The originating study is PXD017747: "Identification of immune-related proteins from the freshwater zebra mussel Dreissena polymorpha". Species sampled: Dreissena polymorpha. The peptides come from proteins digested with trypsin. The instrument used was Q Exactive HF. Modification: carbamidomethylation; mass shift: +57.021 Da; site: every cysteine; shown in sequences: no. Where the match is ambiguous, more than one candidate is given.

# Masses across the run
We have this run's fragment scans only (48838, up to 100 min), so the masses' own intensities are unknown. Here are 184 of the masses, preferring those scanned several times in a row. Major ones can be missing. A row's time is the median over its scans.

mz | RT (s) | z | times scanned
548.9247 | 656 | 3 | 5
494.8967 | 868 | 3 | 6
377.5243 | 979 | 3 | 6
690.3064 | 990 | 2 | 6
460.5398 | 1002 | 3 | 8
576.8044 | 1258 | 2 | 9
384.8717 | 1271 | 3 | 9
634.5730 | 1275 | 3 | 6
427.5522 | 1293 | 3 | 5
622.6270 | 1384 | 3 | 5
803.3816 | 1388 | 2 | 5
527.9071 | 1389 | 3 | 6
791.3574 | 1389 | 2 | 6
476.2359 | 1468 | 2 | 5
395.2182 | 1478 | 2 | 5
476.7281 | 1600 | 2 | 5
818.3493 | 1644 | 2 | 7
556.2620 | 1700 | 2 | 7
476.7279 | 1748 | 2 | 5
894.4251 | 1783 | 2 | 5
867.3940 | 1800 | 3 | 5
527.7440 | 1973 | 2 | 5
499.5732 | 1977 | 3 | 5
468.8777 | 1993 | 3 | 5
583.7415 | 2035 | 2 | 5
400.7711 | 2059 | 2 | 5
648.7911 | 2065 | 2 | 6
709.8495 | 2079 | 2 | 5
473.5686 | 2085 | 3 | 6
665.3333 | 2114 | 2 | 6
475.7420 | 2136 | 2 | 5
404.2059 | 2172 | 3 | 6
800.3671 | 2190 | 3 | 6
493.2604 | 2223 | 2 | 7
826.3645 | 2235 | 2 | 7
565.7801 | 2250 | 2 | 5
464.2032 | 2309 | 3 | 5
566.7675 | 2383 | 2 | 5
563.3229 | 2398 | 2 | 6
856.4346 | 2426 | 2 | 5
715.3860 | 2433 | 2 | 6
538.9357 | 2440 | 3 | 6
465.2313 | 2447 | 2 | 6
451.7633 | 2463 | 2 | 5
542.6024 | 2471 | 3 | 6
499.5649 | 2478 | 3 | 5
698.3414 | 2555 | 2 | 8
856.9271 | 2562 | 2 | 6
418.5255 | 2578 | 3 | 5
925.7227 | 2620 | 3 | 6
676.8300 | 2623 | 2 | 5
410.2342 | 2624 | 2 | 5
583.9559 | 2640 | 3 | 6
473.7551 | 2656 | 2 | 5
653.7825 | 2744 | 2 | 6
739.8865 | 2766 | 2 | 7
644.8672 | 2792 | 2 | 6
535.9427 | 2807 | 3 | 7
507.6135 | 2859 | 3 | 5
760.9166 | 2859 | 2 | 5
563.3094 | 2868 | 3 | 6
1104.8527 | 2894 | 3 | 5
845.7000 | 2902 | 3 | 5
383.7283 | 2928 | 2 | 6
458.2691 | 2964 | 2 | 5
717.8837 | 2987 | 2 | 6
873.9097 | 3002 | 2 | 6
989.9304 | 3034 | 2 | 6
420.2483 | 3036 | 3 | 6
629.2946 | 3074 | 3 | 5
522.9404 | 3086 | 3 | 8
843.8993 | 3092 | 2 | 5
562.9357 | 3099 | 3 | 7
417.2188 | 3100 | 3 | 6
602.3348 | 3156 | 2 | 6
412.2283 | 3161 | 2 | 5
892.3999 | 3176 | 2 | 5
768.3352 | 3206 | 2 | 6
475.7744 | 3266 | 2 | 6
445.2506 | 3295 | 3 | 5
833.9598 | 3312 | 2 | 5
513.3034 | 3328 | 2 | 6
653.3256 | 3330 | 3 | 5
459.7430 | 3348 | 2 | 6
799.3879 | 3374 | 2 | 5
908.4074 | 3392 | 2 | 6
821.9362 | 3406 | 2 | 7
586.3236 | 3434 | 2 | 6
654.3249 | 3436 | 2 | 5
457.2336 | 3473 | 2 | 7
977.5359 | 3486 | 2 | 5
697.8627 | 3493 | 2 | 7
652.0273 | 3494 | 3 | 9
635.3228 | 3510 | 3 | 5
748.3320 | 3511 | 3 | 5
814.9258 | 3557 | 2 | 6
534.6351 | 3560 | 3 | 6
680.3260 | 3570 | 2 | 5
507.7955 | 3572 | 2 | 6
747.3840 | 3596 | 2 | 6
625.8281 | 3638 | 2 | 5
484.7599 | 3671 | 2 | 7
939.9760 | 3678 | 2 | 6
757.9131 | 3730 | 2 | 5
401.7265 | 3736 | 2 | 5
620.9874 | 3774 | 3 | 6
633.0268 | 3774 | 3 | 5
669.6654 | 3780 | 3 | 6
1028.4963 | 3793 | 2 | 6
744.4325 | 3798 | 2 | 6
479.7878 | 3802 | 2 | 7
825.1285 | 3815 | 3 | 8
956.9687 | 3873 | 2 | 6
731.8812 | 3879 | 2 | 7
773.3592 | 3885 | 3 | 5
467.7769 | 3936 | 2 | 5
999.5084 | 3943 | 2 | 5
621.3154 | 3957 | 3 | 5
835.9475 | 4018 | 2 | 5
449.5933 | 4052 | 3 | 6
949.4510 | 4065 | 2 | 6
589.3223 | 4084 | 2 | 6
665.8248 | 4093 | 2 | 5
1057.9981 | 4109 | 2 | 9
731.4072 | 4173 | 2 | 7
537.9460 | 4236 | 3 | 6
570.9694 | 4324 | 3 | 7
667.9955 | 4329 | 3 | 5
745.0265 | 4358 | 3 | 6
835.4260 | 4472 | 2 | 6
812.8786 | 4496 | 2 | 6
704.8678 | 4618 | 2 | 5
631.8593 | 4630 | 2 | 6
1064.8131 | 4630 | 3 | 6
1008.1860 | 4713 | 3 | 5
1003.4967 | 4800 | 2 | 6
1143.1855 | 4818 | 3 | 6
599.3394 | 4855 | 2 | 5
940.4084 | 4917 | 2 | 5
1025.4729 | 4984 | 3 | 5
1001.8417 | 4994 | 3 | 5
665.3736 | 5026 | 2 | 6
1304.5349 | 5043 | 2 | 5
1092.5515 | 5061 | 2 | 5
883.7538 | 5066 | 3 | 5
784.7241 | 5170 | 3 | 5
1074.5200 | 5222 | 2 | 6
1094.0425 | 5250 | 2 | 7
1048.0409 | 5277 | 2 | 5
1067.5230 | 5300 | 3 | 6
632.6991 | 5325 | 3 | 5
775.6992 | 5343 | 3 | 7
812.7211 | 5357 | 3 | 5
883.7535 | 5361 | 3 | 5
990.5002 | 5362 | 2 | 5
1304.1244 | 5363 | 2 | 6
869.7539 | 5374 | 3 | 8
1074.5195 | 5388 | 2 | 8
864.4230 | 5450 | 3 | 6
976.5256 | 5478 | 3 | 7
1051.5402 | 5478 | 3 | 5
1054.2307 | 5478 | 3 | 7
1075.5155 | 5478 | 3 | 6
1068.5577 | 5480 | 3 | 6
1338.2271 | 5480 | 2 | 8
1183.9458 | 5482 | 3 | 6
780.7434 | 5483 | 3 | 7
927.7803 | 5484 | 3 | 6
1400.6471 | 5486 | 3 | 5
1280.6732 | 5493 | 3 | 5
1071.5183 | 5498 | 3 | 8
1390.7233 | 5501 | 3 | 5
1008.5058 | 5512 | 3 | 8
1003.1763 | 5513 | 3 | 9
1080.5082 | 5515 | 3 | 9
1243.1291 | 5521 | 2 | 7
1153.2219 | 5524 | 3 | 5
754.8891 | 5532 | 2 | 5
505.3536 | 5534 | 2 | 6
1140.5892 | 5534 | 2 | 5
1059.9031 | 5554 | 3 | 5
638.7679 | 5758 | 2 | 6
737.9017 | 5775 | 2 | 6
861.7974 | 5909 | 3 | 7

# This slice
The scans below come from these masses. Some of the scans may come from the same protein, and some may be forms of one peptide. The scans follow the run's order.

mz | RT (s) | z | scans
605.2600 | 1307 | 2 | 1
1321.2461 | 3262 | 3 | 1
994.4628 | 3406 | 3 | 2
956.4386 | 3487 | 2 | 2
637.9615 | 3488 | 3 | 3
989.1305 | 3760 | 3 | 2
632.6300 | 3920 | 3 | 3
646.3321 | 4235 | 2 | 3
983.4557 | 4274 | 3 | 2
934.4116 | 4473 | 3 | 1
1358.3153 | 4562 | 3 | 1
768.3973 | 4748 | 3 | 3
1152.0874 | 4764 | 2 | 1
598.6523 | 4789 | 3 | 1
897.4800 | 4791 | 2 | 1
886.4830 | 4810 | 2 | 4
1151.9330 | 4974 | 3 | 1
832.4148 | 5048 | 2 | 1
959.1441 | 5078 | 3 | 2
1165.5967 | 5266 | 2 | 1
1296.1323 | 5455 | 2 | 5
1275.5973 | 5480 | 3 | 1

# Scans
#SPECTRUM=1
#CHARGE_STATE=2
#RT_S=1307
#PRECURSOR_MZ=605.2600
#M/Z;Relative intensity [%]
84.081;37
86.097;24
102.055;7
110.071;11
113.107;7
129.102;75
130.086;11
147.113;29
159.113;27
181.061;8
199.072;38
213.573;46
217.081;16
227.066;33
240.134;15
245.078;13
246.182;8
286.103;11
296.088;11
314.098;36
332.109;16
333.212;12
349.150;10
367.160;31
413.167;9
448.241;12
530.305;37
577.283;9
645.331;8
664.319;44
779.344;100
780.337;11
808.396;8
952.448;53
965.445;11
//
Ranked matches:
  EDSVDSEDSVK | confident
Source protein: Uncharacterized protein (DPMN_108189, A0A9D4QKP6)
Fragment matches: 779.344 [y7] | 129.102 [y1-H2O] | 664.319 [y6] | 84.081 [immonium K-NH3] | 314.098 [b3-H2O] | 227.066 [b2-H2O] | 147.113 [y1] | 217.081 [a2] | 332.109 [b3] | 245.078 [b2] | 448.241 [y4] | 333.212 [y3] | 965.445 [y9] | 130.086 [y1-NH3] | 577.283 [y5] | 413.167 [b4-H2O] | 246.182 [y2] | 102.055 [a1]

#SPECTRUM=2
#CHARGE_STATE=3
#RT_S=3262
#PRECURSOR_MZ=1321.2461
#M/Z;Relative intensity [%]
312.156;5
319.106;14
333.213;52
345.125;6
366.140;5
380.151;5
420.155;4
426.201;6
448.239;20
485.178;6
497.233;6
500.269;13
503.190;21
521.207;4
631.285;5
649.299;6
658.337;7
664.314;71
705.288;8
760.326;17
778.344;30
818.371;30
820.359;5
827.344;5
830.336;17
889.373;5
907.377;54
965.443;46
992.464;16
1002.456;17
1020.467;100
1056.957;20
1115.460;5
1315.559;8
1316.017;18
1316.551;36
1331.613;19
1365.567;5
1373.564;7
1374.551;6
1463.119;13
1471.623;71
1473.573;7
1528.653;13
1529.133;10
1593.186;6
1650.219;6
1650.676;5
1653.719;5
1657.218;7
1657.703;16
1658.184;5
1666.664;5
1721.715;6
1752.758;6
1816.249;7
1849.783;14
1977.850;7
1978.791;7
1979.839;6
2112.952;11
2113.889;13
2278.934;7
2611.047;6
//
Ranked matches: no reliable match

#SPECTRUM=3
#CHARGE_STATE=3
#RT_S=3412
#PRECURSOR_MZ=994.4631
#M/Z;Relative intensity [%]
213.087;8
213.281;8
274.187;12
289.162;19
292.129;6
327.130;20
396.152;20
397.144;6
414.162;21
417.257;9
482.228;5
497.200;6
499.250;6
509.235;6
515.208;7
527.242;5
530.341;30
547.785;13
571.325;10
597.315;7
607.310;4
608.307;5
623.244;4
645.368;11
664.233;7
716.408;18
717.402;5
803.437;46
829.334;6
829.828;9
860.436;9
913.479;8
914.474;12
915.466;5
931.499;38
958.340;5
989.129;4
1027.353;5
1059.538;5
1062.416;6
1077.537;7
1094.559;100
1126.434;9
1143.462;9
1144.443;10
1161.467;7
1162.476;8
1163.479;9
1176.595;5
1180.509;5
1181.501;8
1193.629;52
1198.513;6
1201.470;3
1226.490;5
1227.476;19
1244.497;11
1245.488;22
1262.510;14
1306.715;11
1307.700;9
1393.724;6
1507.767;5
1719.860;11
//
Ranked matches:
  QDGGGEHM(+15.99)FSVTPDNSLVYQSADLKGGR | confident
Source protein: Uncharacterized protein (DPMN_108189, A0A9D4QKP6)
Fragment matches: 1094.559 [y10] | 1193.629 [y11] | 803.437 [y8] | 931.499 [y9] | 530.341 [y5] | 1245.488 [b12-NH3] | 414.162 [int(PDNS)] | 327.130 [int(PDN)] | 289.162 [y3] | 716.408 [y7] | 1262.510 [b12] | 547.785 [y10²⁺] | 914.474 [y9-NH3] | 1244.497 [b12-H2O] | 1719.860 [y16] | 645.368 [y6] | 1306.715 [y12] | 1144.443 [b11-NH3] | 829.828 [b16-NH3²⁺] | 1163.479 [b11 2nd isotope] | 417.257 [y4] | 1143.462 [b11-H2O] | 860.436 [y16²⁺] | 1162.476 [b11 isotope] | 213.087 [int(PD)] | 913.479 [y9-H2O] | 664.233 [b7-NH3] | 1161.467 [b11] | 597.315 [y11²⁺] | 1077.537 [y20²⁺] | 829.334 [b16-H2O²⁺] | 292.129 [int(YQ)] | 397.144 [b5-H2O] | 1198.513 [b12-CH4SO] | 1393.724 [y13] | 1176.595 [y11-NH3] | 958.340 [b9-NH3] | 1507.767 [y14] | 527.242 [int(PDNSL)] | 623.244 [b12-NH3²⁺]

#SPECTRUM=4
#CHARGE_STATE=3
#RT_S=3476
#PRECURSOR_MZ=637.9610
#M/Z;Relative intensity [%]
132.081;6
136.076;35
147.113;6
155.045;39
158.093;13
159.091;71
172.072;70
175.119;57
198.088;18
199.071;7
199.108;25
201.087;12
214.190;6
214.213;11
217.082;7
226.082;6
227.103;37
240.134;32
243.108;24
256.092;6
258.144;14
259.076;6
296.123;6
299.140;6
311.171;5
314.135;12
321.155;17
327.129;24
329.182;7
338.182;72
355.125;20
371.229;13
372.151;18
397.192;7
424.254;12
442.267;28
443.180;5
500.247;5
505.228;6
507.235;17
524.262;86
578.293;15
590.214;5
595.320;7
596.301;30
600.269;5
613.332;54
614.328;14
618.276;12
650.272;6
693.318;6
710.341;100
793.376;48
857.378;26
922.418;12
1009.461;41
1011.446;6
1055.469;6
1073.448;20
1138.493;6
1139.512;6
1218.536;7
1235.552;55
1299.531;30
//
Ranked matches:
  GNAEKIPESEM(+15.99)WWYR | confident
Source protein: Uncharacterized protein (DPMN_108189, A0A9D4QKP6)
Fragment matches: 710.341 [y4] | 524.262 [y3] | 338.182 [y2] | 159.091 [immonium W] | 172.072 [b2] | 175.119 [y1] | 1235.552 [y9-CH4SO] | 613.332 [b6] | 793.376 [y5-CH4SO] | 155.045 [b2-NH3] | 227.103 [int(PE)] | 136.076 [immonium Y] | 240.134 [int(EK-H2O)] | 596.301 [b6-NH3] | 442.267 [int(AEKI)] | 857.378 [y5] | 199.108 [int(PE-CO)] | 243.108 [b3] | 355.125 [b4-NH3] | 1073.448 [y7] | 372.151 [b4] | 507.235 [y3-NH3] | 321.155 [y2-NH3] | 258.144 [int(EK)] | 158.093 [y1-NH3] | 371.229 [int(EKI)] | 314.135 [int(PES)] | 922.418 [y6-CH4SO] | 618.276 [y9-CH4SO²⁺] | 201.087 [int(AE)] | 329.182 [int(AEK)] | 217.082 [int(ES)] | 199.071 [int(ES-H2O)] | 595.320 [b6-H2O] | 296.123 [int(PES-H2O)] | 226.082 [b3-NH3] | 1138.493 [y8-CH4SO] | 693.318 [y4-NH3] | 650.272 [y9²⁺] | 590.214 [int(PESEM(+15.99))] | 311.171 [int(AEK-H2O)] | 443.180 [int(PESE)] | 500.247 [b5]

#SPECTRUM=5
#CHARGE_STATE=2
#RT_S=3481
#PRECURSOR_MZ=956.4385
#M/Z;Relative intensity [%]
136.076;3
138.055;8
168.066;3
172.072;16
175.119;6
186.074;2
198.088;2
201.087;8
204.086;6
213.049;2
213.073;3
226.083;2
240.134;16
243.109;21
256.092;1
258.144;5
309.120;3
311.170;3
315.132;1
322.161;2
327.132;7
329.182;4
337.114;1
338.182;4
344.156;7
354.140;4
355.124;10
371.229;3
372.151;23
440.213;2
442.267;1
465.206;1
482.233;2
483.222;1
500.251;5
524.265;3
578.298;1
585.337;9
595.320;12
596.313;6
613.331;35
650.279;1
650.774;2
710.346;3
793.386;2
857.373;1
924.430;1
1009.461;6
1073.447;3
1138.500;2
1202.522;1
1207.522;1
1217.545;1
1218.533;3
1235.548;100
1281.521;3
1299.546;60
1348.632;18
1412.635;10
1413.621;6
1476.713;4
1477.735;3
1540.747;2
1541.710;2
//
Same neutral mass as scan 4, in a different charge state and at about the same time. The peaks in common include scan 4's b6, y1, y2, y3, y4, y5, y7 and y9²⁺.
Ranked matches:
  GNAEKIPESEM(+15.99)WWYR | confident
Source protein: Uncharacterized protein (DPMN_108189, A0A9D4QKP6)
Fragment matches: 1235.548 [y9-CH4SO] | 1299.546 [y9] | 613.331 [b6] | 372.151 [b4] | 243.109 [b3] | 1348.632 [y10-CH4SO] | 240.134 [int(EK-H2O)] | 172.072 [b2] | 595.320 [b6-H2O] | 355.124 [b4-NH3] | 1412.635 [y10] | 585.337 [a6] | 201.087 [int(AE)] | 344.156 [a4] | 596.313 [b6-NH3] | 175.119 [y1] | 500.251 [b5] | 258.144 [int(EK)] | 354.140 [b4-H2O] | 338.182 [y2] | 329.182 [int(AEK)] | 371.229 [int(EKI)] | 710.346 [y4] | 524.265 [y3] | 136.076 [immonium Y] | 1281.521 [y9-H2O] | 311.170 [int(AEK-H2O)] | 1073.447 [y7] | 1540.747 [y11] | 1138.500 [y8-CH4SO] | 482.233 [b5-H2O] | 226.083 [b3-NH3] | 483.222 [b5-NH3] | 650.279 [y9²⁺] | 857.373 [y5] | 315.132 [int(NAE)] | 442.267 [int(AEKI)] | 1202.522 [b11]

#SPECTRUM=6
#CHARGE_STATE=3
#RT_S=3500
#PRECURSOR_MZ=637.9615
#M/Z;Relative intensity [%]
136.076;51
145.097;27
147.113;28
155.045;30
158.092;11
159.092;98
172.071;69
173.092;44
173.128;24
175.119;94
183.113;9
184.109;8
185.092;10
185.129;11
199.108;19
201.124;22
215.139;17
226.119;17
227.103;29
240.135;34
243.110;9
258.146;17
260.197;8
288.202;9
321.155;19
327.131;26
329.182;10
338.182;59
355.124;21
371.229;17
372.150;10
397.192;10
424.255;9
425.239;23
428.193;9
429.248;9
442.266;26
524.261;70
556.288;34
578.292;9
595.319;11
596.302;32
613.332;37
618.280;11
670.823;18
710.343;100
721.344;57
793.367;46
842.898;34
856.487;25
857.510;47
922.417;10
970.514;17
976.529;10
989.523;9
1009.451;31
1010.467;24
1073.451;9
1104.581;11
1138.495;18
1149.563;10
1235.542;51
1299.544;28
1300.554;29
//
The same neutral mass as scan 5, in a different charge state and at about the same time. The peaks in common include that scan's b4, b6, y1, y2, y3, y4, y7 and y9.
Ranked matches:
  GNAEKIPESEM(+15.99)WWYR | confident
Source protein: Uncharacterized protein (DPMN_108189, A0A9D4QKP6)
Fragment matches: 710.343 [y4] | 159.092 [immonium W] | 175.119 [y1] | 524.261 [y3] | 172.071 [b2] | 338.182 [y2] | 136.076 [immonium Y] | 1235.542 [y9-CH4SO] | 613.332 [b6] | 240.135 [int(EK-H2O)] | 596.302 [b6-NH3] | 1009.451 [y7-CH4SO] | 155.045 [b2-NH3] | 1300.554 [y9 isotope] | 227.103 [int(PE)] | 1299.544 [y9] | 442.266 [int(AEKI)] | 355.124 [b4-NH3] | 199.108 [int(PE-CO)] | 321.155 [y2-NH3] | 1138.495 [y8-CH4SO] | 258.146 [int(EK)] | 371.229 [int(EKI)] | 595.319 [b6-H2O] | 158.092 [y1-NH3] | 372.150 [b4] | 922.417 [y6-CH4SO] | 329.182 [int(AEK)] | 243.110 [b3] | 1073.451 [y7]

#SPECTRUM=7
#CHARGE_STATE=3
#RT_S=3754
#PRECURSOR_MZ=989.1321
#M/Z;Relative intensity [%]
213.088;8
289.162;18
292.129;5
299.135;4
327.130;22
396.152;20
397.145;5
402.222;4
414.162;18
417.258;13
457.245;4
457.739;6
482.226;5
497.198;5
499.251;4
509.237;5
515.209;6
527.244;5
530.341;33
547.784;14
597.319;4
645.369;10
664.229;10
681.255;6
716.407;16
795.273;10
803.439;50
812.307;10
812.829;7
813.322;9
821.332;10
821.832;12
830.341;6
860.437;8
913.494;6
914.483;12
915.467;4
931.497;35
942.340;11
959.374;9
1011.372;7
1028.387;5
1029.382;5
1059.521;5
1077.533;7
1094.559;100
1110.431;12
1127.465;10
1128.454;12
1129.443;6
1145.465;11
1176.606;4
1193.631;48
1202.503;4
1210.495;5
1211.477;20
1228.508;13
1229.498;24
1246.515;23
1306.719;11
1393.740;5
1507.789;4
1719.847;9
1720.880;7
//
Compared with scan 3, the neutral mass is about 15.99 Da lighter. Recurring here: scan 3's y10, y10²⁺, y11, y11²⁺, y12, y13, y14 and y16²⁺. Moved by the same mass: scan 3's b11 to 1145.465, b12 to 1246.515.
Ranked matches:
  QDGGGEHMFSVTPDNSLVYQSADLKGGR | confident
Source protein: Uncharacterized protein (DPMN_108189, A0A9D4QKP6)
Fragment matches: 1094.559 [y10] | 803.439 [y8] | 1193.631 [y11] | 931.497 [y9] | 530.341 [y5] | 1229.498 [b12-NH3] | 1246.515 [b12] | 327.130 [int(PDN)] | 414.162 [int(PDNS)] | 289.162 [y3] | 716.407 [y7] | 547.784 [y10²⁺] | 417.258 [y4] | 1228.508 [b12-H2O] | 1128.454 [b11-NH3] | 821.832 [b16-NH3²⁺] | 942.340 [b9-NH3] | 1306.719 [y12] | 1145.465 [b11] | 664.229 [b7-NH3] | 645.369 [y6] | 812.307 [b8] | 821.332 [b16-H2O²⁺] | 1127.465 [b11-H2O] | 795.273 [b8-NH3] | 959.374 [b9] | 860.437 [y16²⁺] | 213.088 [int(PD)] | 457.739 [y9-NH3²⁺] | 913.494 [y9-H2O] | 830.341 [b16²⁺] | 681.255 [b7] | 1029.382 [b10-NH3] | 292.129 [int(YQ)] | 1393.740 [y13] | 397.145 [b5-H2O] | 527.244 [int(PDNSL)] | 1028.387 [b10-H2O] | 1507.789 [y14] | 457.245 [y9-H2O²⁺] | 1176.606 [y11-NH3] | 597.319 [y11²⁺] | 402.222 [y8²⁺]

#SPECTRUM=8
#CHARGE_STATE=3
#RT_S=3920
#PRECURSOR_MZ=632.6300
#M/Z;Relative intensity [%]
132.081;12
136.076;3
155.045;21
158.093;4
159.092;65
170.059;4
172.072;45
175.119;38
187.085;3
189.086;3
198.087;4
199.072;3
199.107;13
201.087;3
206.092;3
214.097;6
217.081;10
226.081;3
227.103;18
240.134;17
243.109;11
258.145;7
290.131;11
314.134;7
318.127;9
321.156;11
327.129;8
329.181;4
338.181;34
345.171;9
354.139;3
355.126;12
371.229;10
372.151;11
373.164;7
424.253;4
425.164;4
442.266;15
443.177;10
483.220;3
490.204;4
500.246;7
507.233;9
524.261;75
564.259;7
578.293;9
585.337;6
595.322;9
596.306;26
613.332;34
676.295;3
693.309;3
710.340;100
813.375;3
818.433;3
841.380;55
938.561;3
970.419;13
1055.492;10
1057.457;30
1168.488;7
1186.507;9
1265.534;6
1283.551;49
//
Compared with scan 4, this peptide measures about 15.99 Da lighter. Shared peaks include scan 4's b3, b4, b5, b6, y1, y2, y3 and y4. Shifted by that mass: scan 4's y5 to 841.380, y7 to 1057.457.
Ranked matches:
  GNAEKIPESEMWWYR | confident
Source protein: Uncharacterized protein (DPMN_108189, A0A9D4QKP6)
Fragment matches: 710.340 [y4] | 524.261 [y3] | 159.092 [immonium W] | 841.380 [y5] | 1283.551 [y9] | 172.072 [b2] | 175.119 [y1] | 338.181 [y2] | 613.332 [b6] | 1057.457 [y7] | 596.306 [b6-NH3] | 155.045 [b2-NH3] | 227.103 [int(PE)] | 240.134 [int(EK-H2O)] | 442.266 [int(AEKI)] | 970.419 [y6] | 199.107 [int(PE-CO)] | 355.126 [b4-NH3] | 372.151 [b4] | 290.131 [int(MW-CO)] | 243.109 [b3] | 321.156 [y2-NH3] | 217.081 [int(ES)] | 1055.492 [b10] | 371.229 [int(EKI)] | 443.177 [int(PESE)] | 1186.507 [y8] | 345.171 [int(WW-CO)] | 318.127 [int(MW)] | 595.322 [b6-H2O] | 507.233 [y3-NH3] | 258.145 [int(EK)] | 500.246 [b5] | 373.164 [int(WW)] | 314.134 [int(PES)] | 1168.488 [y8-H2O] | 585.337 [a6] | 1265.534 [y9-H2O] | 329.181 [int(AEK)] | 158.093 [y1-NH3] | 483.220 [b5-NH3] | 199.072 [int(ES-H2O)] | 136.076 [immonium Y] | 354.139 [b4-H2O] | 201.087 [int(AE)] | 693.309 [y4-NH3] | 226.081 [b3-NH3] | 189.086 [int(ES-CO)]

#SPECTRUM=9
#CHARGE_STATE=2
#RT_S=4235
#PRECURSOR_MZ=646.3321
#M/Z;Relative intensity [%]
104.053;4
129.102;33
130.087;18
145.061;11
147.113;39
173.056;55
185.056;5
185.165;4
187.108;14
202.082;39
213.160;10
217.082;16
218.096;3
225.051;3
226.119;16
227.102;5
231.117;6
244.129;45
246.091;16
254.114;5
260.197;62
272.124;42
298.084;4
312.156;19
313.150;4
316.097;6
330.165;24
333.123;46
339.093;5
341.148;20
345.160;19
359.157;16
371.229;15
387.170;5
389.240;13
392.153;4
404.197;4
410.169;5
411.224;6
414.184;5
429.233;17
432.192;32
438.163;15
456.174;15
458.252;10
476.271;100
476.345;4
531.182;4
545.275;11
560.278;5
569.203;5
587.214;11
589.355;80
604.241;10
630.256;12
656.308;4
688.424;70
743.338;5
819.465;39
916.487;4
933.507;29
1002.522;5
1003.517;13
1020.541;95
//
Ranked matches:
  DGVSNMVISEIK | confident
Source protein: Uncharacterized protein (DPMN_108189, A0A9D4QKP6)
Fragment matches: 476.271 [y4] | 1020.541 [y9] | 589.355 [y5] | 688.424 [y6] | 260.197 [y2] | 173.056 [b2] | 333.123 [int(SNM)] | 244.129 [a3] | 272.124 [b3] | 202.082 [int(SN)] | 147.113 [y1] | 819.465 [y7] | 129.102 [y1-H2O] | 432.192 [int(VSNM)] | 933.507 [y8] | 330.165 [int(ISE)] | 341.148 [b4-H2O] | 312.156 [int(ISE-H2O)] | 345.160 [int(NMV)] | 130.087 [y1-NH3] | 429.233 [int(VISE)] | 217.082 [int(SE)] | 246.091 [int(NM)] | 359.157 [b4] | 371.229 [y3-H2O] | 456.174 [b5-NH3] | 187.108 [int(VS)] | 1003.517 [y9-NH3] | 389.240 [y3] | 587.214 [b6-NH3] | 145.061 [a2] | 604.241 [b6] | 213.160 [int(VI)] | 231.117 [int(MV)] | 1002.522 [y9-H2O] | 254.114 [b3-H2O] | 916.487 [y8-NH3] | 104.053 [immonium M] | 185.165 [int(VI-CO)] | 218.096 [int(NM-CO)]

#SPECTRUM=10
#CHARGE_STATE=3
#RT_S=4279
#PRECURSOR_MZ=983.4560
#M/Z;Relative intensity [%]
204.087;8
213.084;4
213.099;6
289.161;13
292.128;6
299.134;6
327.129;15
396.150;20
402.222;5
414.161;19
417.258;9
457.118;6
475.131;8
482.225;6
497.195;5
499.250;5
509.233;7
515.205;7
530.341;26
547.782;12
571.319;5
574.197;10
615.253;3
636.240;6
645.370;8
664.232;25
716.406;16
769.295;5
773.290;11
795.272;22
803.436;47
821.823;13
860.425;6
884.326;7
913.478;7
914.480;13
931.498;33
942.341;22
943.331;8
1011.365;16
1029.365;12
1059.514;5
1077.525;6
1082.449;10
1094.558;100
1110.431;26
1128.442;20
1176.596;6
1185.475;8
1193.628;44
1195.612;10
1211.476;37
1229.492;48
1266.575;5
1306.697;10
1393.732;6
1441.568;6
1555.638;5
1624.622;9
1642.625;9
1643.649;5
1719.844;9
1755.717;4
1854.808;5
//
Relative to scan 7, this peptide measures about 17.03 Da lighter. Shared peaks include that scan's y8²⁺, y9, y10, y10²⁺, y11, y12, y13 and y16²⁺. Shifted by that mass: that scan's b7 to 664.232, b8 to 795.272, b9 to 942.341, b11 to 1128.442, b12 to 1229.492.
Ranked matches:
  (-17.03)-QDGGGEHMFSVTPDNSLVYQSADLKGGR | confident
Source protein: Uncharacterized protein (DPMN_108189, A0A9D4QKP6)
Fragment matches: 1094.558 [y10] | 1229.492 [b12] | 803.436 [y8] | 1193.628 [y11] | 1211.476 [b12-H2O] | 931.498 [y9] | 1110.431 [b11-H2O] | 530.341 [y5] | 664.232 [b7] | 942.341 [b9] | 795.272 [b8] | 1128.442 [b11] | 414.161 [int(PDNS)] | 716.406 [y7] | 1011.365 [b10-H2O] | 327.129 [int(PDN)] | 821.823 [b16²⁺] | 914.480 [y9-NH3] | 289.161 [y3] | 547.782 [y10²⁺] | 1029.365 [b10] | 1306.697 [y12] | 1624.622 [b16-H2O] | 1642.625 [b16] | 417.258 [y4] | 1719.844 [y16] | 645.370 [y6] | 913.478 [y9-H2O] | 1176.596 [y11-NH3] | 1393.732 [y13] | 292.128 [int(YQ)] | 860.425 [y16²⁺] | 1441.568 [b14] | 636.240 [a7] | 402.222 [y8²⁺] | 769.295 [b15-H2O²⁺] | 1854.808 [b18] | 1555.638 [b15] | 1755.717 [b17] | 615.253 [b12²⁺]

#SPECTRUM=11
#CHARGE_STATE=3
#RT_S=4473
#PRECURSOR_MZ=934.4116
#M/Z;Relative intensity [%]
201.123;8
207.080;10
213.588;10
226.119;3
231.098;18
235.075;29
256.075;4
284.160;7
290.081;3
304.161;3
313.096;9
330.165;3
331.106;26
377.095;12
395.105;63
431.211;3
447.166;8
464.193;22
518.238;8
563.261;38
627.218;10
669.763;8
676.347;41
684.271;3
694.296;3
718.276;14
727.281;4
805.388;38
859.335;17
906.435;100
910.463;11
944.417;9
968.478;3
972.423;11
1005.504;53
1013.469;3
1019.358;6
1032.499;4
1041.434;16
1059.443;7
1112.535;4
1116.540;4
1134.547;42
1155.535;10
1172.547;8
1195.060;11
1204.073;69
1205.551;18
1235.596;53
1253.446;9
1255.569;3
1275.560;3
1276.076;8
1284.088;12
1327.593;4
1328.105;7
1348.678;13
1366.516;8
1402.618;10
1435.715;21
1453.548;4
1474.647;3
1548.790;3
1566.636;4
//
Ranked matches:
  M(+15.99)SCPSCQDRDISITEVTELVCER | confident
Source protein: Uncharacterized protein (DPMN_108189, A0A9D4QKP6)
Fragment matches: 906.435 [y7] | 1204.073 [y20²⁺] | 395.105 [b3] | 1005.504 [y8] | 1235.596 [y10] | 1134.547 [y9] | 676.347 [y5] | 805.388 [y6] | 563.261 [y4] | 235.075 [b2] | 331.106 [b3-CH4SO] | 464.193 [y3] | 1435.715 [y12] | 231.098 [int(TE)] | 718.276 [b12-H2O²⁺] | 1348.678 [y11] | 377.095 [b3-H2O] | 1284.088 [y21²⁺] | 910.463 [y15²⁺] | 1195.060 [y20-H2O²⁺] | 627.218 [b10²⁺] | 207.080 [a2] | 1155.535 [y19²⁺] | 1253.446 [b10] | 447.166 [y3-NH3] | 1366.516 [b11] | 201.123 [int(IS)] | 1328.105 [y22²⁺ isotope] | 1116.540 [y9-H2O] | 1566.636 [b13] | 1453.548 [b12] | 727.281 [b12²⁺] | 1327.593 [y22²⁺] | 1275.560 [y21-NH3²⁺] | 1548.790 [y13] | 431.211 [int(SITE)] | 304.161 [y2] | 330.165 [y5-NH3²⁺] | 290.081 [int(CE)]

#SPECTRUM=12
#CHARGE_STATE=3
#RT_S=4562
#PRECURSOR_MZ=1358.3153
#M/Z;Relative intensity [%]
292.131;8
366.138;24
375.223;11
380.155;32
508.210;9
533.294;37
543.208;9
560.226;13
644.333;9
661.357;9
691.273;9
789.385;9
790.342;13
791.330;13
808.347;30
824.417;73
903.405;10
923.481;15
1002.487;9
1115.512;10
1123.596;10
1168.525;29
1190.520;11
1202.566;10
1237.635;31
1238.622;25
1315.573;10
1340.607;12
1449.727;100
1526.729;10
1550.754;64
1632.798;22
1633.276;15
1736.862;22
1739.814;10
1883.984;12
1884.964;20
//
Ranked matches:
  TFSGDSNVNVEVKQDGGGEHMFSVTPDNSLVYQSADLK at M+1 | likely
  TFSGDSNVNVEVKQ(+0.98)DGGGEHMFSVTPDNSLVYQSADLK | unlikely
The 1 Da shift has two readings: isotope or deamidation.
Source protein: Uncharacterized protein (DPMN_108189, A0A9D4QKP6)
Fragment matches for the first candidate: 1449.727 [y13] | 824.417 [y7] | 1550.754 [y14] | 533.294 [y5] | 1237.635 [y11] | 808.347 [b8] | 1168.525 [b22²⁺] | 1632.798 [y30²⁺] | 1736.862 [y16] | 923.481 [y8] | 790.342 [b8-H2O] | 791.330 [b8-NH3] | 375.223 [y3] | 1123.596 [y10] | 644.333 [y6-NH3] | 691.273 [b7-H2O] | 661.357 [y6] | 508.210 [b5] | 292.131 [int(YQ)]

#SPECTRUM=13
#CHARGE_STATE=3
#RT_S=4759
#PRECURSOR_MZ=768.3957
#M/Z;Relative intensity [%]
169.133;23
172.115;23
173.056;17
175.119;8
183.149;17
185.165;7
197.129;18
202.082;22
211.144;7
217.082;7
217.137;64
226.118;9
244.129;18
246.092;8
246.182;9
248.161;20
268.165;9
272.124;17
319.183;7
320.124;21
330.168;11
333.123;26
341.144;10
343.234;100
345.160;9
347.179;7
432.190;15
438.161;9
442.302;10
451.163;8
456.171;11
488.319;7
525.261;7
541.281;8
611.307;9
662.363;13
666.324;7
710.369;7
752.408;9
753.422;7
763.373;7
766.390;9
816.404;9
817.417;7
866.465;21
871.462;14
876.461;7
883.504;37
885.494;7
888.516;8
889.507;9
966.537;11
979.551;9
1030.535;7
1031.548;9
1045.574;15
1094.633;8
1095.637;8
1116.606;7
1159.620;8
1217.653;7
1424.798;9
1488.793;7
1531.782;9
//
Ranked matches:
  DGVSNMVISEIKM(+15.99)PTGWVPVK | probable
Source protein: Uncharacterized protein (DPMN_108189, A0A9D4QKP6)
Fragment matches: 343.234 [y3] | 883.504 [y8] | 333.123 [int(SNM)] | 244.129 [a3] | 173.056 [b2] | 272.124 [b3] | 432.190 [int(VSNM)] | 456.171 [b5-NH3] | 330.168 [int(ISE)] | 966.537 [y9-CH4SO] | 442.302 [y4] | 341.144 [b4-H2O] | 345.160 [int(NMV)] | 246.182 [y2] | 1095.637 [y10-CH4SO isotope] | 541.281 [int(PTGWV)] | 1094.633 [y10-CH4SO] | 1030.535 [y9]

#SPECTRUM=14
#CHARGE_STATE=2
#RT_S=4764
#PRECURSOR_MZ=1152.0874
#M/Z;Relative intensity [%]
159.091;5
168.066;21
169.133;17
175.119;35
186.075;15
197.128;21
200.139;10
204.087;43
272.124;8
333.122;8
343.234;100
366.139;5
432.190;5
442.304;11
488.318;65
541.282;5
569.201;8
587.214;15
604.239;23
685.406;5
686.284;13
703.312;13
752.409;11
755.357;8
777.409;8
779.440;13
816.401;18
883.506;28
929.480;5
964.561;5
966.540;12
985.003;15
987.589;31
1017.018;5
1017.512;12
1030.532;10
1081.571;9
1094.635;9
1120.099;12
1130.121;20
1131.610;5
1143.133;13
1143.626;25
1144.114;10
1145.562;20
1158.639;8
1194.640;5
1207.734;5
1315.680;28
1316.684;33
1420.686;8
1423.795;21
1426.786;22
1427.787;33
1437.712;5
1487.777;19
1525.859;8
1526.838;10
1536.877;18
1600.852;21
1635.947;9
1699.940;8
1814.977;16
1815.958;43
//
Same neutral mass as scan 13, in a different charge state and at about the same time. The peaks in common include scan 13's b3, y3, y4, y8 and y9.
Ranked matches:
  DGVSNMVISEIKM(+15.99)PTGWVPVK | confident
Source protein: Uncharacterized protein (DPMN_108189, A0A9D4QKP6)
Fragment matches: 343.234 [y3] | 883.506 [y8] | 604.239 [b6] | 1600.852 [y14] | 1423.795 [y13-CH4SO] | 1145.562 [b11] | 1487.777 [y13] | 1536.877 [y14-CH4SO] | 816.401 [b8] | 587.214 [b6-NH3] | 703.312 [b7] | 686.284 [b7-NH3] | 966.540 [y9-CH4SO] | 1120.099 [parent-CH4SO²⁺] | 442.304 [y4] | 1030.532 [y9] | 1094.635 [y10-CH4SO] | 1635.947 [y15-CH4SO] | 1158.639 [y10] | 272.124 [b3] | 333.122 [int(SNM)] | 1699.940 [y15] | 1420.686 [b13] | 432.190 [int(VSNM)] | 685.406 [y6] | 159.091 [immonium W]

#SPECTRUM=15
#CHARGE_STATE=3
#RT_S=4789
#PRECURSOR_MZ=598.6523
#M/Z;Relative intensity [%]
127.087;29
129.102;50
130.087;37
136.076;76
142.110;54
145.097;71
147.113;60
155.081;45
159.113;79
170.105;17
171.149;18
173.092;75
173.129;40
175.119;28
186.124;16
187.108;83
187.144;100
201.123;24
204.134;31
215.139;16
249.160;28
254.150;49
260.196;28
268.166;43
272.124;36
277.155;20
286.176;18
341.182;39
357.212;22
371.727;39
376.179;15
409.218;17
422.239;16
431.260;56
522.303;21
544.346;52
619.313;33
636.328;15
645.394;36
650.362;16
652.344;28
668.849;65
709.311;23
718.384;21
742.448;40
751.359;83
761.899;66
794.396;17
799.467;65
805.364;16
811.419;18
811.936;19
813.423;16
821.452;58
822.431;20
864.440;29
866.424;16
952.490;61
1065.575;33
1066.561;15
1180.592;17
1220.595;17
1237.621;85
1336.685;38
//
Ranked matches:
  ATVSVVGDIMGPTLGNLK and a sodium ion in place of a proton (+21.982 Da), position not fixed by the fragments | probable
Source protein: Uncharacterized protein (DPMN_108189, A0A9D4QKP6)
Fragment matches: 187.144 [int(TL-CO)] | 1237.621 [y12] | 751.359 [b8] | 187.108 [int(VS)] | 159.113 [int(VS-CO)] | 173.092 [b2] | 145.097 [a2] | 761.899 [y15²⁺] | 799.467 [y8] | 668.849 [y13²⁺] | 147.113 [y1] | 431.260 [y4] | 544.346 [y5] | 129.102 [y1-H2O] | 254.150 [b3-H2O] | 155.081 [b2-H2O] | 268.166 [int(VSV-H2O)] | 742.448 [y7] | 173.129 [int(TV-CO)] | 341.182 [b4-H2O] | 371.727 [y7²⁺] | 1336.685 [y13] | 130.087 [y1-NH3] | 645.394 [y6] | 619.313 [y12²⁺] | 864.440 [b9] | 260.196 [y2] | 201.123 [int(TV)] | 357.212 [y3-NH3] | 718.384 [y14²⁺] | 522.303 [y10²⁺] | 286.176 [int(VSV)] | 1180.592 [y11] | 1220.595 [y12-NH3] | 215.139 [int(TL)]

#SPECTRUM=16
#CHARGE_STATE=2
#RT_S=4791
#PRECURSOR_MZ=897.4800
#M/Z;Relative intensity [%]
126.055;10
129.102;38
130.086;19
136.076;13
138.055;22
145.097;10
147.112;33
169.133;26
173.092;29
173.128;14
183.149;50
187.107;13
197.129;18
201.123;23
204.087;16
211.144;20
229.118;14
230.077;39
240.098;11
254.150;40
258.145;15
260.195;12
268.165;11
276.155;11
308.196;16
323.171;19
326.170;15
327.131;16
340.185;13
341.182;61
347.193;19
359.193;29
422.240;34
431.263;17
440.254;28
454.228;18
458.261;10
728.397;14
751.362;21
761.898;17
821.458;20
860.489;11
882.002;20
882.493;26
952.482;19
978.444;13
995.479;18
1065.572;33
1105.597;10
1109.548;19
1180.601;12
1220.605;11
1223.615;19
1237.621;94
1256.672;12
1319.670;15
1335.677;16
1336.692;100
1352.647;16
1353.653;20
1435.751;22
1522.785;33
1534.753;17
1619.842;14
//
Same neutral mass as scan 15, in a different charge state and at about the same time. Shared peaks include scan 15's b8, y1, y2, y4, y11, y12, y13 and y15²⁺.
Ranked matches:
  ATVSVVGDIMGPTLGNLK and a sodium ion in place of a proton (+21.982 Da), position not fixed by the fragments | probable
Source protein: Uncharacterized protein (DPMN_108189, A0A9D4QKP6)
Fragment matches: 1336.692 [y13] | 1237.621 [y12] | 341.182 [b4-H2O] | 254.150 [b3-H2O] | 129.102 [y1-H2O] | 1522.785 [y15] | 147.112 [y1] | 359.193 [b4] | 173.092 [b2] | 440.254 [b5-H2O] | 201.123 [int(TV)] | 1435.751 [y14] | 751.362 [b8] | 130.086 [y1-NH3] | 995.479 [b10] | 761.898 [y15²⁺] | 431.263 [y4] | 1534.753 [b16] | 1319.670 [y13-NH3] | 173.128 [int(TV-CO)] | 187.107 [int(VS)] | 1180.601 [y11] | 260.195 [y2] | 1220.605 [y12-NH3] | 458.261 [b5] | 145.097 [a2]

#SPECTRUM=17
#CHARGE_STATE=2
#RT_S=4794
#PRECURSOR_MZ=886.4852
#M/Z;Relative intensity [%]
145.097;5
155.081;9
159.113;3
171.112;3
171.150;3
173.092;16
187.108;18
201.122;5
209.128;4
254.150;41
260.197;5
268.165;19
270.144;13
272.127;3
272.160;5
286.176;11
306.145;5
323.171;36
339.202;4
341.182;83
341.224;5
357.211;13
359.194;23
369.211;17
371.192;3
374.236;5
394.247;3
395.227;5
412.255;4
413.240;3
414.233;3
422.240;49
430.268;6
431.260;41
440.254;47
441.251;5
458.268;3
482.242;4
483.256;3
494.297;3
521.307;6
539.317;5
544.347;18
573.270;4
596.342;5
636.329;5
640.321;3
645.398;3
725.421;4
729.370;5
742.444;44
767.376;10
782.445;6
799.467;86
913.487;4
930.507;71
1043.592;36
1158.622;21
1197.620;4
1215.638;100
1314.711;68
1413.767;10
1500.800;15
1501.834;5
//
Relative to scan 15, the neutral mass is about 21.98 Da lighter. Recurring here: that scan's b2, y2, y4, y5, y6, y7 and y8. Moved by the same mass: scan 15's b8 to 729.370, y11 to 1158.622, y12 to 1215.638, y13 to 1314.711.
Ranked matches:
  ATVSVVGDIMGPTLGNLK | confident
Source protein: Uncharacterized protein (DPMN_108189, A0A9D4QKP6)
Fragment matches: 1215.638 [y12] | 799.467 [y8] | 341.182 [b4-H2O] | 930.507 [y9] | 1314.711 [y13] | 440.254 [b5-H2O] | 742.444 [y7] | 254.150 [b3-H2O] | 431.260 [y4] | 1043.592 [y10] | 359.194 [b4] | 1158.622 [y11] | 268.165 [int(VSV-H2O)] | 187.108 [int(VS)] | 544.347 [y5] | 369.211 [int(GPTL)] | 173.092 [b2] | 1500.800 [y15] | 357.211 [y3-NH3] | 286.176 [int(VSV)] | 1413.767 [y14] | 155.081 [b2-H2O] | 782.445 [y8-NH3] | 430.268 [a5] | 260.197 [y2] | 539.317 [b6-H2O] | 374.236 [y3] | 596.342 [b7-H2O] | 272.160 [b3] | 145.097 [a2] | 201.122 [int(TV)] | 729.370 [b8] | 913.487 [y9-NH3] | 1197.620 [y12-H2O] | 725.421 [y7-NH3] | 159.113 [int(VS-CO)] | 458.268 [b5] | 645.398 [y6] | 483.256 [int(PTLGN)] | 371.192 [int(VVGD)] | 414.233 [y4-NH3] | 171.112 [int(LG)]

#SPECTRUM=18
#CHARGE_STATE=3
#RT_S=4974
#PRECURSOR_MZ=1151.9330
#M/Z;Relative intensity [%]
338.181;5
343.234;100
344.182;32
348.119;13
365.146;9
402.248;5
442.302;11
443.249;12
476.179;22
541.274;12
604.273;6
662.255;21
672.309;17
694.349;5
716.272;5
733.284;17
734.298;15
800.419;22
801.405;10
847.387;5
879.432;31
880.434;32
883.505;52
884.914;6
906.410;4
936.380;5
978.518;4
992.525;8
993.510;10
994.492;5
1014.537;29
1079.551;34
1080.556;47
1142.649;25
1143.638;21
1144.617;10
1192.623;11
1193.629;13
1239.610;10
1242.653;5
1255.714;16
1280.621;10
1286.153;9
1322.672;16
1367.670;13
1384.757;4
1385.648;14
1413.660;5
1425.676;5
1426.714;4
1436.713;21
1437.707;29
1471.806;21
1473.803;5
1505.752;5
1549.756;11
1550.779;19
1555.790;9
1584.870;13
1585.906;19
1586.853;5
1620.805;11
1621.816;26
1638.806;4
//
Ranked matches:
  TLEVCASYLKDGVSNMVISEIKMPTGWVPVK at M+2 | probable
Source protein: Uncharacterized protein (DPMN_108189, A0A9D4QKP6)
Fragment matches: 343.234 [y3] | 883.505 [y8] | 344.182 [b3] | 1014.537 [y9] | 1437.707 [b13 isotope] | 1142.649 [y10] | 1436.713 [b13] | 1471.806 [y13] | 1255.714 [y11] | 1584.870 [y14] | 443.249 [b4] | 541.274 [int(PTGWV)] | 442.302 [y4] | 1280.621 [b11] | 884.914 [b16²⁺] | 1505.752 [b27²⁺] | 906.410 [b8-H2O] | 1384.757 [y12]

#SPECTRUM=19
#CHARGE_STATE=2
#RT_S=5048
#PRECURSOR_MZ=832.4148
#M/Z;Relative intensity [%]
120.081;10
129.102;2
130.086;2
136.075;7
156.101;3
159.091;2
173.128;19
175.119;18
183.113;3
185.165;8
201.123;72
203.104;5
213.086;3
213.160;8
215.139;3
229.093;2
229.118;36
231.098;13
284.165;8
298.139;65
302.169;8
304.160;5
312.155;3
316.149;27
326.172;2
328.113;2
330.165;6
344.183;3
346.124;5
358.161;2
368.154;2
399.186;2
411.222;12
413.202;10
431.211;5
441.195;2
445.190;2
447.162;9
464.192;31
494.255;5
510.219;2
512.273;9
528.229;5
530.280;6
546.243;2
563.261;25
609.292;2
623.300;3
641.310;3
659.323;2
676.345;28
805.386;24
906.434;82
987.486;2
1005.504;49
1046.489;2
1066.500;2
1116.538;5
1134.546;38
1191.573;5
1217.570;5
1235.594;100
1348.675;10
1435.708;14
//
Against scan 11, this peptide measures about 1137.40 Da lighter. Recurring here: that scan's y5, y6, y7, y8, y9, y10, y11 and y12. Moved by the same mass: that scan's b11 to 229.118 (b2 here), b12 to 316.149 (b3 here).
Ranked matches:
  DISITEVTELVCER | confident
Source protein: Uncharacterized protein (DPMN_108189, A0A9D4QKP6)
Fragment matches: 1235.594 [y10] | 906.434 [y7] | 201.123 [a2] | 298.139 [b3-H2O] | 1005.504 [y8] | 1134.546 [y9] | 229.118 [b2] | 464.192 [y3] | 676.345 [y5] | 316.149 [b3] | 563.261 [y4] | 805.386 [y6] | 175.119 [y1] | 1435.708 [y12] | 231.098 [int(TE)] | 411.222 [b4-H2O] | 1348.675 [y11] | 512.273 [b5-H2O] | 447.162 [y3-NH3] | 185.165 [int(LV-CO)] | 302.169 [int(SIT)] | 213.160 [int(LV)] | 330.165 [int(TEV)] | 530.280 [b5] | 1116.538 [y9-H2O] | 304.160 [y2] | 431.211 [int(SITE)] | 494.255 [y8-H2O²⁺] | 203.104 [int(TE-CO)] | 344.183 [int(ITE)] | 312.155 [int(TEV-H2O)] | 213.086 [int(TE-H2O)] | 215.139 [int(IT)] | 641.310 [b6-H2O] | 326.172 [int(ITE-H2O)] | 659.323 [b6] | 609.292 [y10-H2O²⁺] | 987.486 [y8-H2O]

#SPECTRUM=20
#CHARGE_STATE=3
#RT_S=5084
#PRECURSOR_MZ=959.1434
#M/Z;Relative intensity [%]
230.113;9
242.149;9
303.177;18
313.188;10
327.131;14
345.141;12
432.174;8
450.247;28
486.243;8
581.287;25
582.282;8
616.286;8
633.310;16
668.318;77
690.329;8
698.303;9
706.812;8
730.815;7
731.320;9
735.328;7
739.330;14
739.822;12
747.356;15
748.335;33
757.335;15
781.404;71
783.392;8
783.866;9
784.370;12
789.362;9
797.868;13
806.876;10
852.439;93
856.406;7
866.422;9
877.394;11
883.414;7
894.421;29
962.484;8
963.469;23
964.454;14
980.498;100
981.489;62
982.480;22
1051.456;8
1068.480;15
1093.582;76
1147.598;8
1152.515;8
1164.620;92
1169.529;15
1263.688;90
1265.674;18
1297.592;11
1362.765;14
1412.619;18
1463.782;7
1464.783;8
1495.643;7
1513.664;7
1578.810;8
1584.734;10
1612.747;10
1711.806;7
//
Ranked matches:
  QRNSFGGFSSTQDTVVALQALSMFGAR | confident
Source protein: Uncharacterized protein (DPMN_108189, A0A9D4QKP6)
Fragment matches: 980.498 [y9] | 852.439 [y8] | 1164.620 [y11] | 1263.688 [y12] | 668.318 [y6] | 1093.582 [y10] | 781.404 [y7] | 748.335 [b14-H2O²⁺] | 894.421 [b8] | 450.247 [y4] | 581.287 [y5] | 963.469 [y9-NH3] | 303.177 [y3] | 1412.619 [b13] | 633.310 [b5] | 757.335 [b14²⁺] | 1169.529 [b11] | 1068.480 [b10] | 747.356 [b7] | 1362.765 [y13] | 327.131 [int(TQD-H2O)] | 797.868 [b15-H2O²⁺] | 345.141 [int(TQD)] | 1297.592 [b12] | 877.394 [b8-NH3] | 1612.747 [b15] | 1584.734 [a15] | 313.188 [int(ALQ)] | 806.876 [b15²⁺] | 698.303 [b13-NH3²⁺] | 866.422 [a8] | 242.149 [int(LQ)] | 230.113 [int(TQ)] | 1147.598 [y11-NH3] | 1051.456 [b10-NH3] | 962.484 [y9-H2O] | 706.812 [b13²⁺] | 486.243 [b4] | 690.329 [b6] | 1152.515 [b11-NH3] | 616.286 [b5-NH3] | 432.174 [int(STQD)] | 883.414 [b17-NH3²⁺] | 856.406 [b16²⁺] | 1495.643 [b14-H2O] | 1711.806 [b16] | 1513.664 [b14]

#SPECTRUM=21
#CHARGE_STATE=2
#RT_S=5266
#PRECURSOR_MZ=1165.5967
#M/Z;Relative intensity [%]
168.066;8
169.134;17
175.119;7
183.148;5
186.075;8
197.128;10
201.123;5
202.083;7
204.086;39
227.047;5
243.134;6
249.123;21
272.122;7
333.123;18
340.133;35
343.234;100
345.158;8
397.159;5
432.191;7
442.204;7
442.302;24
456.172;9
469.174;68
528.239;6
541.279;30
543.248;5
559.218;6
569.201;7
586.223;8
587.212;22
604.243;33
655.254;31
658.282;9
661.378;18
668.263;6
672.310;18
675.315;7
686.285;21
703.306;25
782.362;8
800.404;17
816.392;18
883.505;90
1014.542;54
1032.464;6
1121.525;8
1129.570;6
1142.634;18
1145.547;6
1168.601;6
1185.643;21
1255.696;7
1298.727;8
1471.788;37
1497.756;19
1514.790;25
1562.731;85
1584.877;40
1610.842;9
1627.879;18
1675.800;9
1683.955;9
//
Compared with scan 13, the neutral mass is about 27.01 Da heavier. Shared peaks include scan 13's b3, y3, y4 and y8.
Ranked matches:
  DGVSNMVISEIK(+43.01)MPTGWVPVK | probable
Source protein: Uncharacterized protein (DPMN_108189, A0A9D4QKP6)
Fragment matches: 343.234 [y3] | 883.505 [y8] | 1014.542 [y9] | 604.243 [b6] | 541.279 [int(PTGWV)] | 1514.790 [y13] | 703.306 [b7] | 442.302 [y4] | 587.212 [b6-NH3] | 686.285 [b7-NH3] | 1185.643 [y10] | 816.392 [b8] | 333.123 [int(SNM)] | 1627.879 [y14] | 169.134 [int(VP-CO)] | 197.128 [int(VP)] | 456.172 [b5-NH3] | 1610.842 [y14-NH3] | 1298.727 [y11] | 586.223 [b6-H2O] | 345.158 [int(NMV)] | 202.083 [int(SN)] | 272.122 [b3] | 432.191 [int(VSNM)] | 675.315 [a7] | 243.134 [int(EI)] | 1032.464 [b10] | 1145.547 [b11] | 201.123 [int(IS)]

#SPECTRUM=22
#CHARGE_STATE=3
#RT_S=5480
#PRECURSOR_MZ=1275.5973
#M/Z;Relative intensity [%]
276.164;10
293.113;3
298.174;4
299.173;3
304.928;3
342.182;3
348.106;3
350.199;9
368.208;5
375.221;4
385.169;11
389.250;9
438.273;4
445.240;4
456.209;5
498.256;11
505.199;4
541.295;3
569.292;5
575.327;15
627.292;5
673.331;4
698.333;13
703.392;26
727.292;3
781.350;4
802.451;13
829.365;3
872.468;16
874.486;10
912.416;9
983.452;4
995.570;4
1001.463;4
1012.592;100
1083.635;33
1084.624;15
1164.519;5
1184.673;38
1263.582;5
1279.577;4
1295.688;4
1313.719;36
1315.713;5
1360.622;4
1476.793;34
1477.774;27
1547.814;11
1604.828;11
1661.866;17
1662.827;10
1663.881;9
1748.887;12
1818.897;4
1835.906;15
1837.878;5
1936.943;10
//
Ranked matches:
  APSAEIEMTAYVMM(+15.99)SM(+15.99)LTSSGGAYETAPIVQWLTR | unlikely
  APSAEIEMTAYVM(+15.99)M(+15.99)SMLTSSGGAYETAPIVQWLTR | unlikely
  APSAEIEMTAYVM(+15.99)MSM(+15.99)LTSSGGAYETAPIVQWLTR | unlikely
These differ only in where the modification sits.
Source protein: Uncharacterized protein (DPMN_108189, A0A9D4QKP6)
Fragment matches for the first candidate: 1012.592 [y8] | 1184.673 [y10] | 1313.719 [y11] | 1476.793 [y12] | 1083.635 [y9] | 703.392 [y5] | 1661.866 [y15] | 575.327 [y4] | 1835.906 [y17] | 802.451 [y6] | 698.333 [b7] | 1748.887 [y16] | 1547.814 [y13] | 1604.828 [y14] | 385.169 [int(PSAE)] | 498.256 [int(PSAEI)] | 1936.943 [y18] | 276.164 [y2] | 389.250 [y3] | 912.416 [b9-H2O] | 456.209 [b5] | 627.292 [int(PSAEIE)] | 1164.519 [b11] | 569.292 [b6] | 1263.582 [b12] | 1818.897 [y17-NH3] | 983.452 [b10-H2O] | 438.273 [int(PIVQ)] | 995.570 [y8-NH3] | 1295.688 [y11-H2O] | 1001.463 [b10] | 829.365 [b8] | 541.295 [a6] | 293.113 [int(YE)]

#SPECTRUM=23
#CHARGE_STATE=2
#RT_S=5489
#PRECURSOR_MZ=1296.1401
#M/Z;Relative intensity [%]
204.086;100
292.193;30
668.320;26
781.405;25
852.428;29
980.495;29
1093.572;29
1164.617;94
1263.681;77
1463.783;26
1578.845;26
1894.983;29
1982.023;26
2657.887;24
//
Compared with scan 20, the neutral mass is about 284.14 Da lighter. Recurring here: that scan's y6, y7, y8, y9, y10, y11 and y12.
Ranked matches:
  NSFGGFSSTQDTVVALQALSMFGAR | probable
Source protein: Uncharacterized protein (DPMN_108189, A0A9D4QKP6)
Fragment matches: 1164.617 [y11] | 1263.681 [y12] | 1093.572 [y10] | 852.428 [y8] | 980.495 [y9] | 1894.983 [y18] | 1578.845 [y15] | 668.320 [y6] | 1982.023 [y19] | 1463.783 [y14] | 781.405 [y7]

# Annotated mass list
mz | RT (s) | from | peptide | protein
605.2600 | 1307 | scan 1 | EDSVDSEDSVK | Uncharacterized protein (A0A9D4QKP6)
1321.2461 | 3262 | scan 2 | not assigned | -
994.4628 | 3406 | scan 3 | QDGGGEHM(+15.99)FSVTPDNSLVYQSADLKGGR | Uncharacterized protein (A0A9D4QKP6)
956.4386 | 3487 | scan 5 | GNAEKIPESEM(+15.99)WWYR | Uncharacterized protein (A0A9D4QKP6)
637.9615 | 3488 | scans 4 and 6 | GNAEKIPESEM(+15.99)WWYR | Uncharacterized protein (A0A9D4QKP6)
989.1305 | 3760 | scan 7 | QDGGGEHMFSVTPDNSLVYQSADLKGGR | Uncharacterized protein (A0A9D4QKP6)
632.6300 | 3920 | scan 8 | GNAEKIPESEMWWYR | Uncharacterized protein (A0A9D4QKP6)
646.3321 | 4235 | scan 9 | DGVSNMVISEIK | Uncharacterized protein (A0A9D4QKP6)
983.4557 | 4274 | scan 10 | (-17.03)-QDGGGEHMFSVTPDNSLVYQSADLKGGR | Uncharacterized protein (A0A9D4QKP6)
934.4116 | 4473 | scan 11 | M(+15.99)SCPSCQDRDISITEVTELVCER | Uncharacterized protein (A0A9D4QKP6)
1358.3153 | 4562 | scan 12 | TFSGDSNVNVEVKQDGGGEHMFSVTPDNSLVYQSADLK at M+1 (uncertain) | Uncharacterized protein (A0A9D4QKP6)
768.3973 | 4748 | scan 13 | DGVSNMVISEIKM(+15.99)PTGWVPVK | Uncharacterized protein (A0A9D4QKP6)
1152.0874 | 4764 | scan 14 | DGVSNMVISEIKM(+15.99)PTGWVPVK | Uncharacterized protein (A0A9D4QKP6)
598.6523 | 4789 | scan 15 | ATVSVVGDIMGPTLGNLK and a sodium ion in place of a proton (+21.982 Da), position not fixed by the fragments | Uncharacterized protein (A0A9D4QKP6)
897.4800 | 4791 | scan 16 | ATVSVVGDIMGPTLGNLK + a sodium ion in place of a proton (+21.982 Da) (site open) | Uncharacterized protein (A0A9D4QKP6)
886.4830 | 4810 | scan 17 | ATVSVVGDIMGPTLGNLK | Uncharacterized protein (A0A9D4QKP6)
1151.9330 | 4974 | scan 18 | TLEVCASYLKDGVSNMVISEIKMPTGWVPVK at M+2 | Uncharacterized protein (A0A9D4QKP6)
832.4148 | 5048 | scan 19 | DISITEVTELVCER | Uncharacterized protein (A0A9D4QKP6)
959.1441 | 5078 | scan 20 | QRNSFGGFSSTQDTVVALQALSMFGAR | Uncharacterized protein (A0A9D4QKP6)
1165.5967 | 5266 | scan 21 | DGVSNMVISEIK(+43.01)MPTGWVPVK | Uncharacterized protein (A0A9D4QKP6)
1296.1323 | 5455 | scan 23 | NSFGGFSSTQDTVVALQALSMFGAR | Uncharacterized protein (A0A9D4QKP6)
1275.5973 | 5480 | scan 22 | APSAEIEMTAYVMM(+15.99)SM(+15.99)LTSSGGAYETAPIVQWLTR (site uncertain) | Uncharacterized protein (A0A9D4QKP6)

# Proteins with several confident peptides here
- Scans 1, 3, 4, 5, 6, 7, 8, 9, 10, 11, 12, 13, 14, 15, 16, 17, 18, 19, 20, 21, 22 and 23: 13 peptides of Uncharacterized protein (DPMN_108189, A0A9D4QKP6). These scans cover residues 315-332, 554-671, 723-753 and 850-883 of its 1010 residues.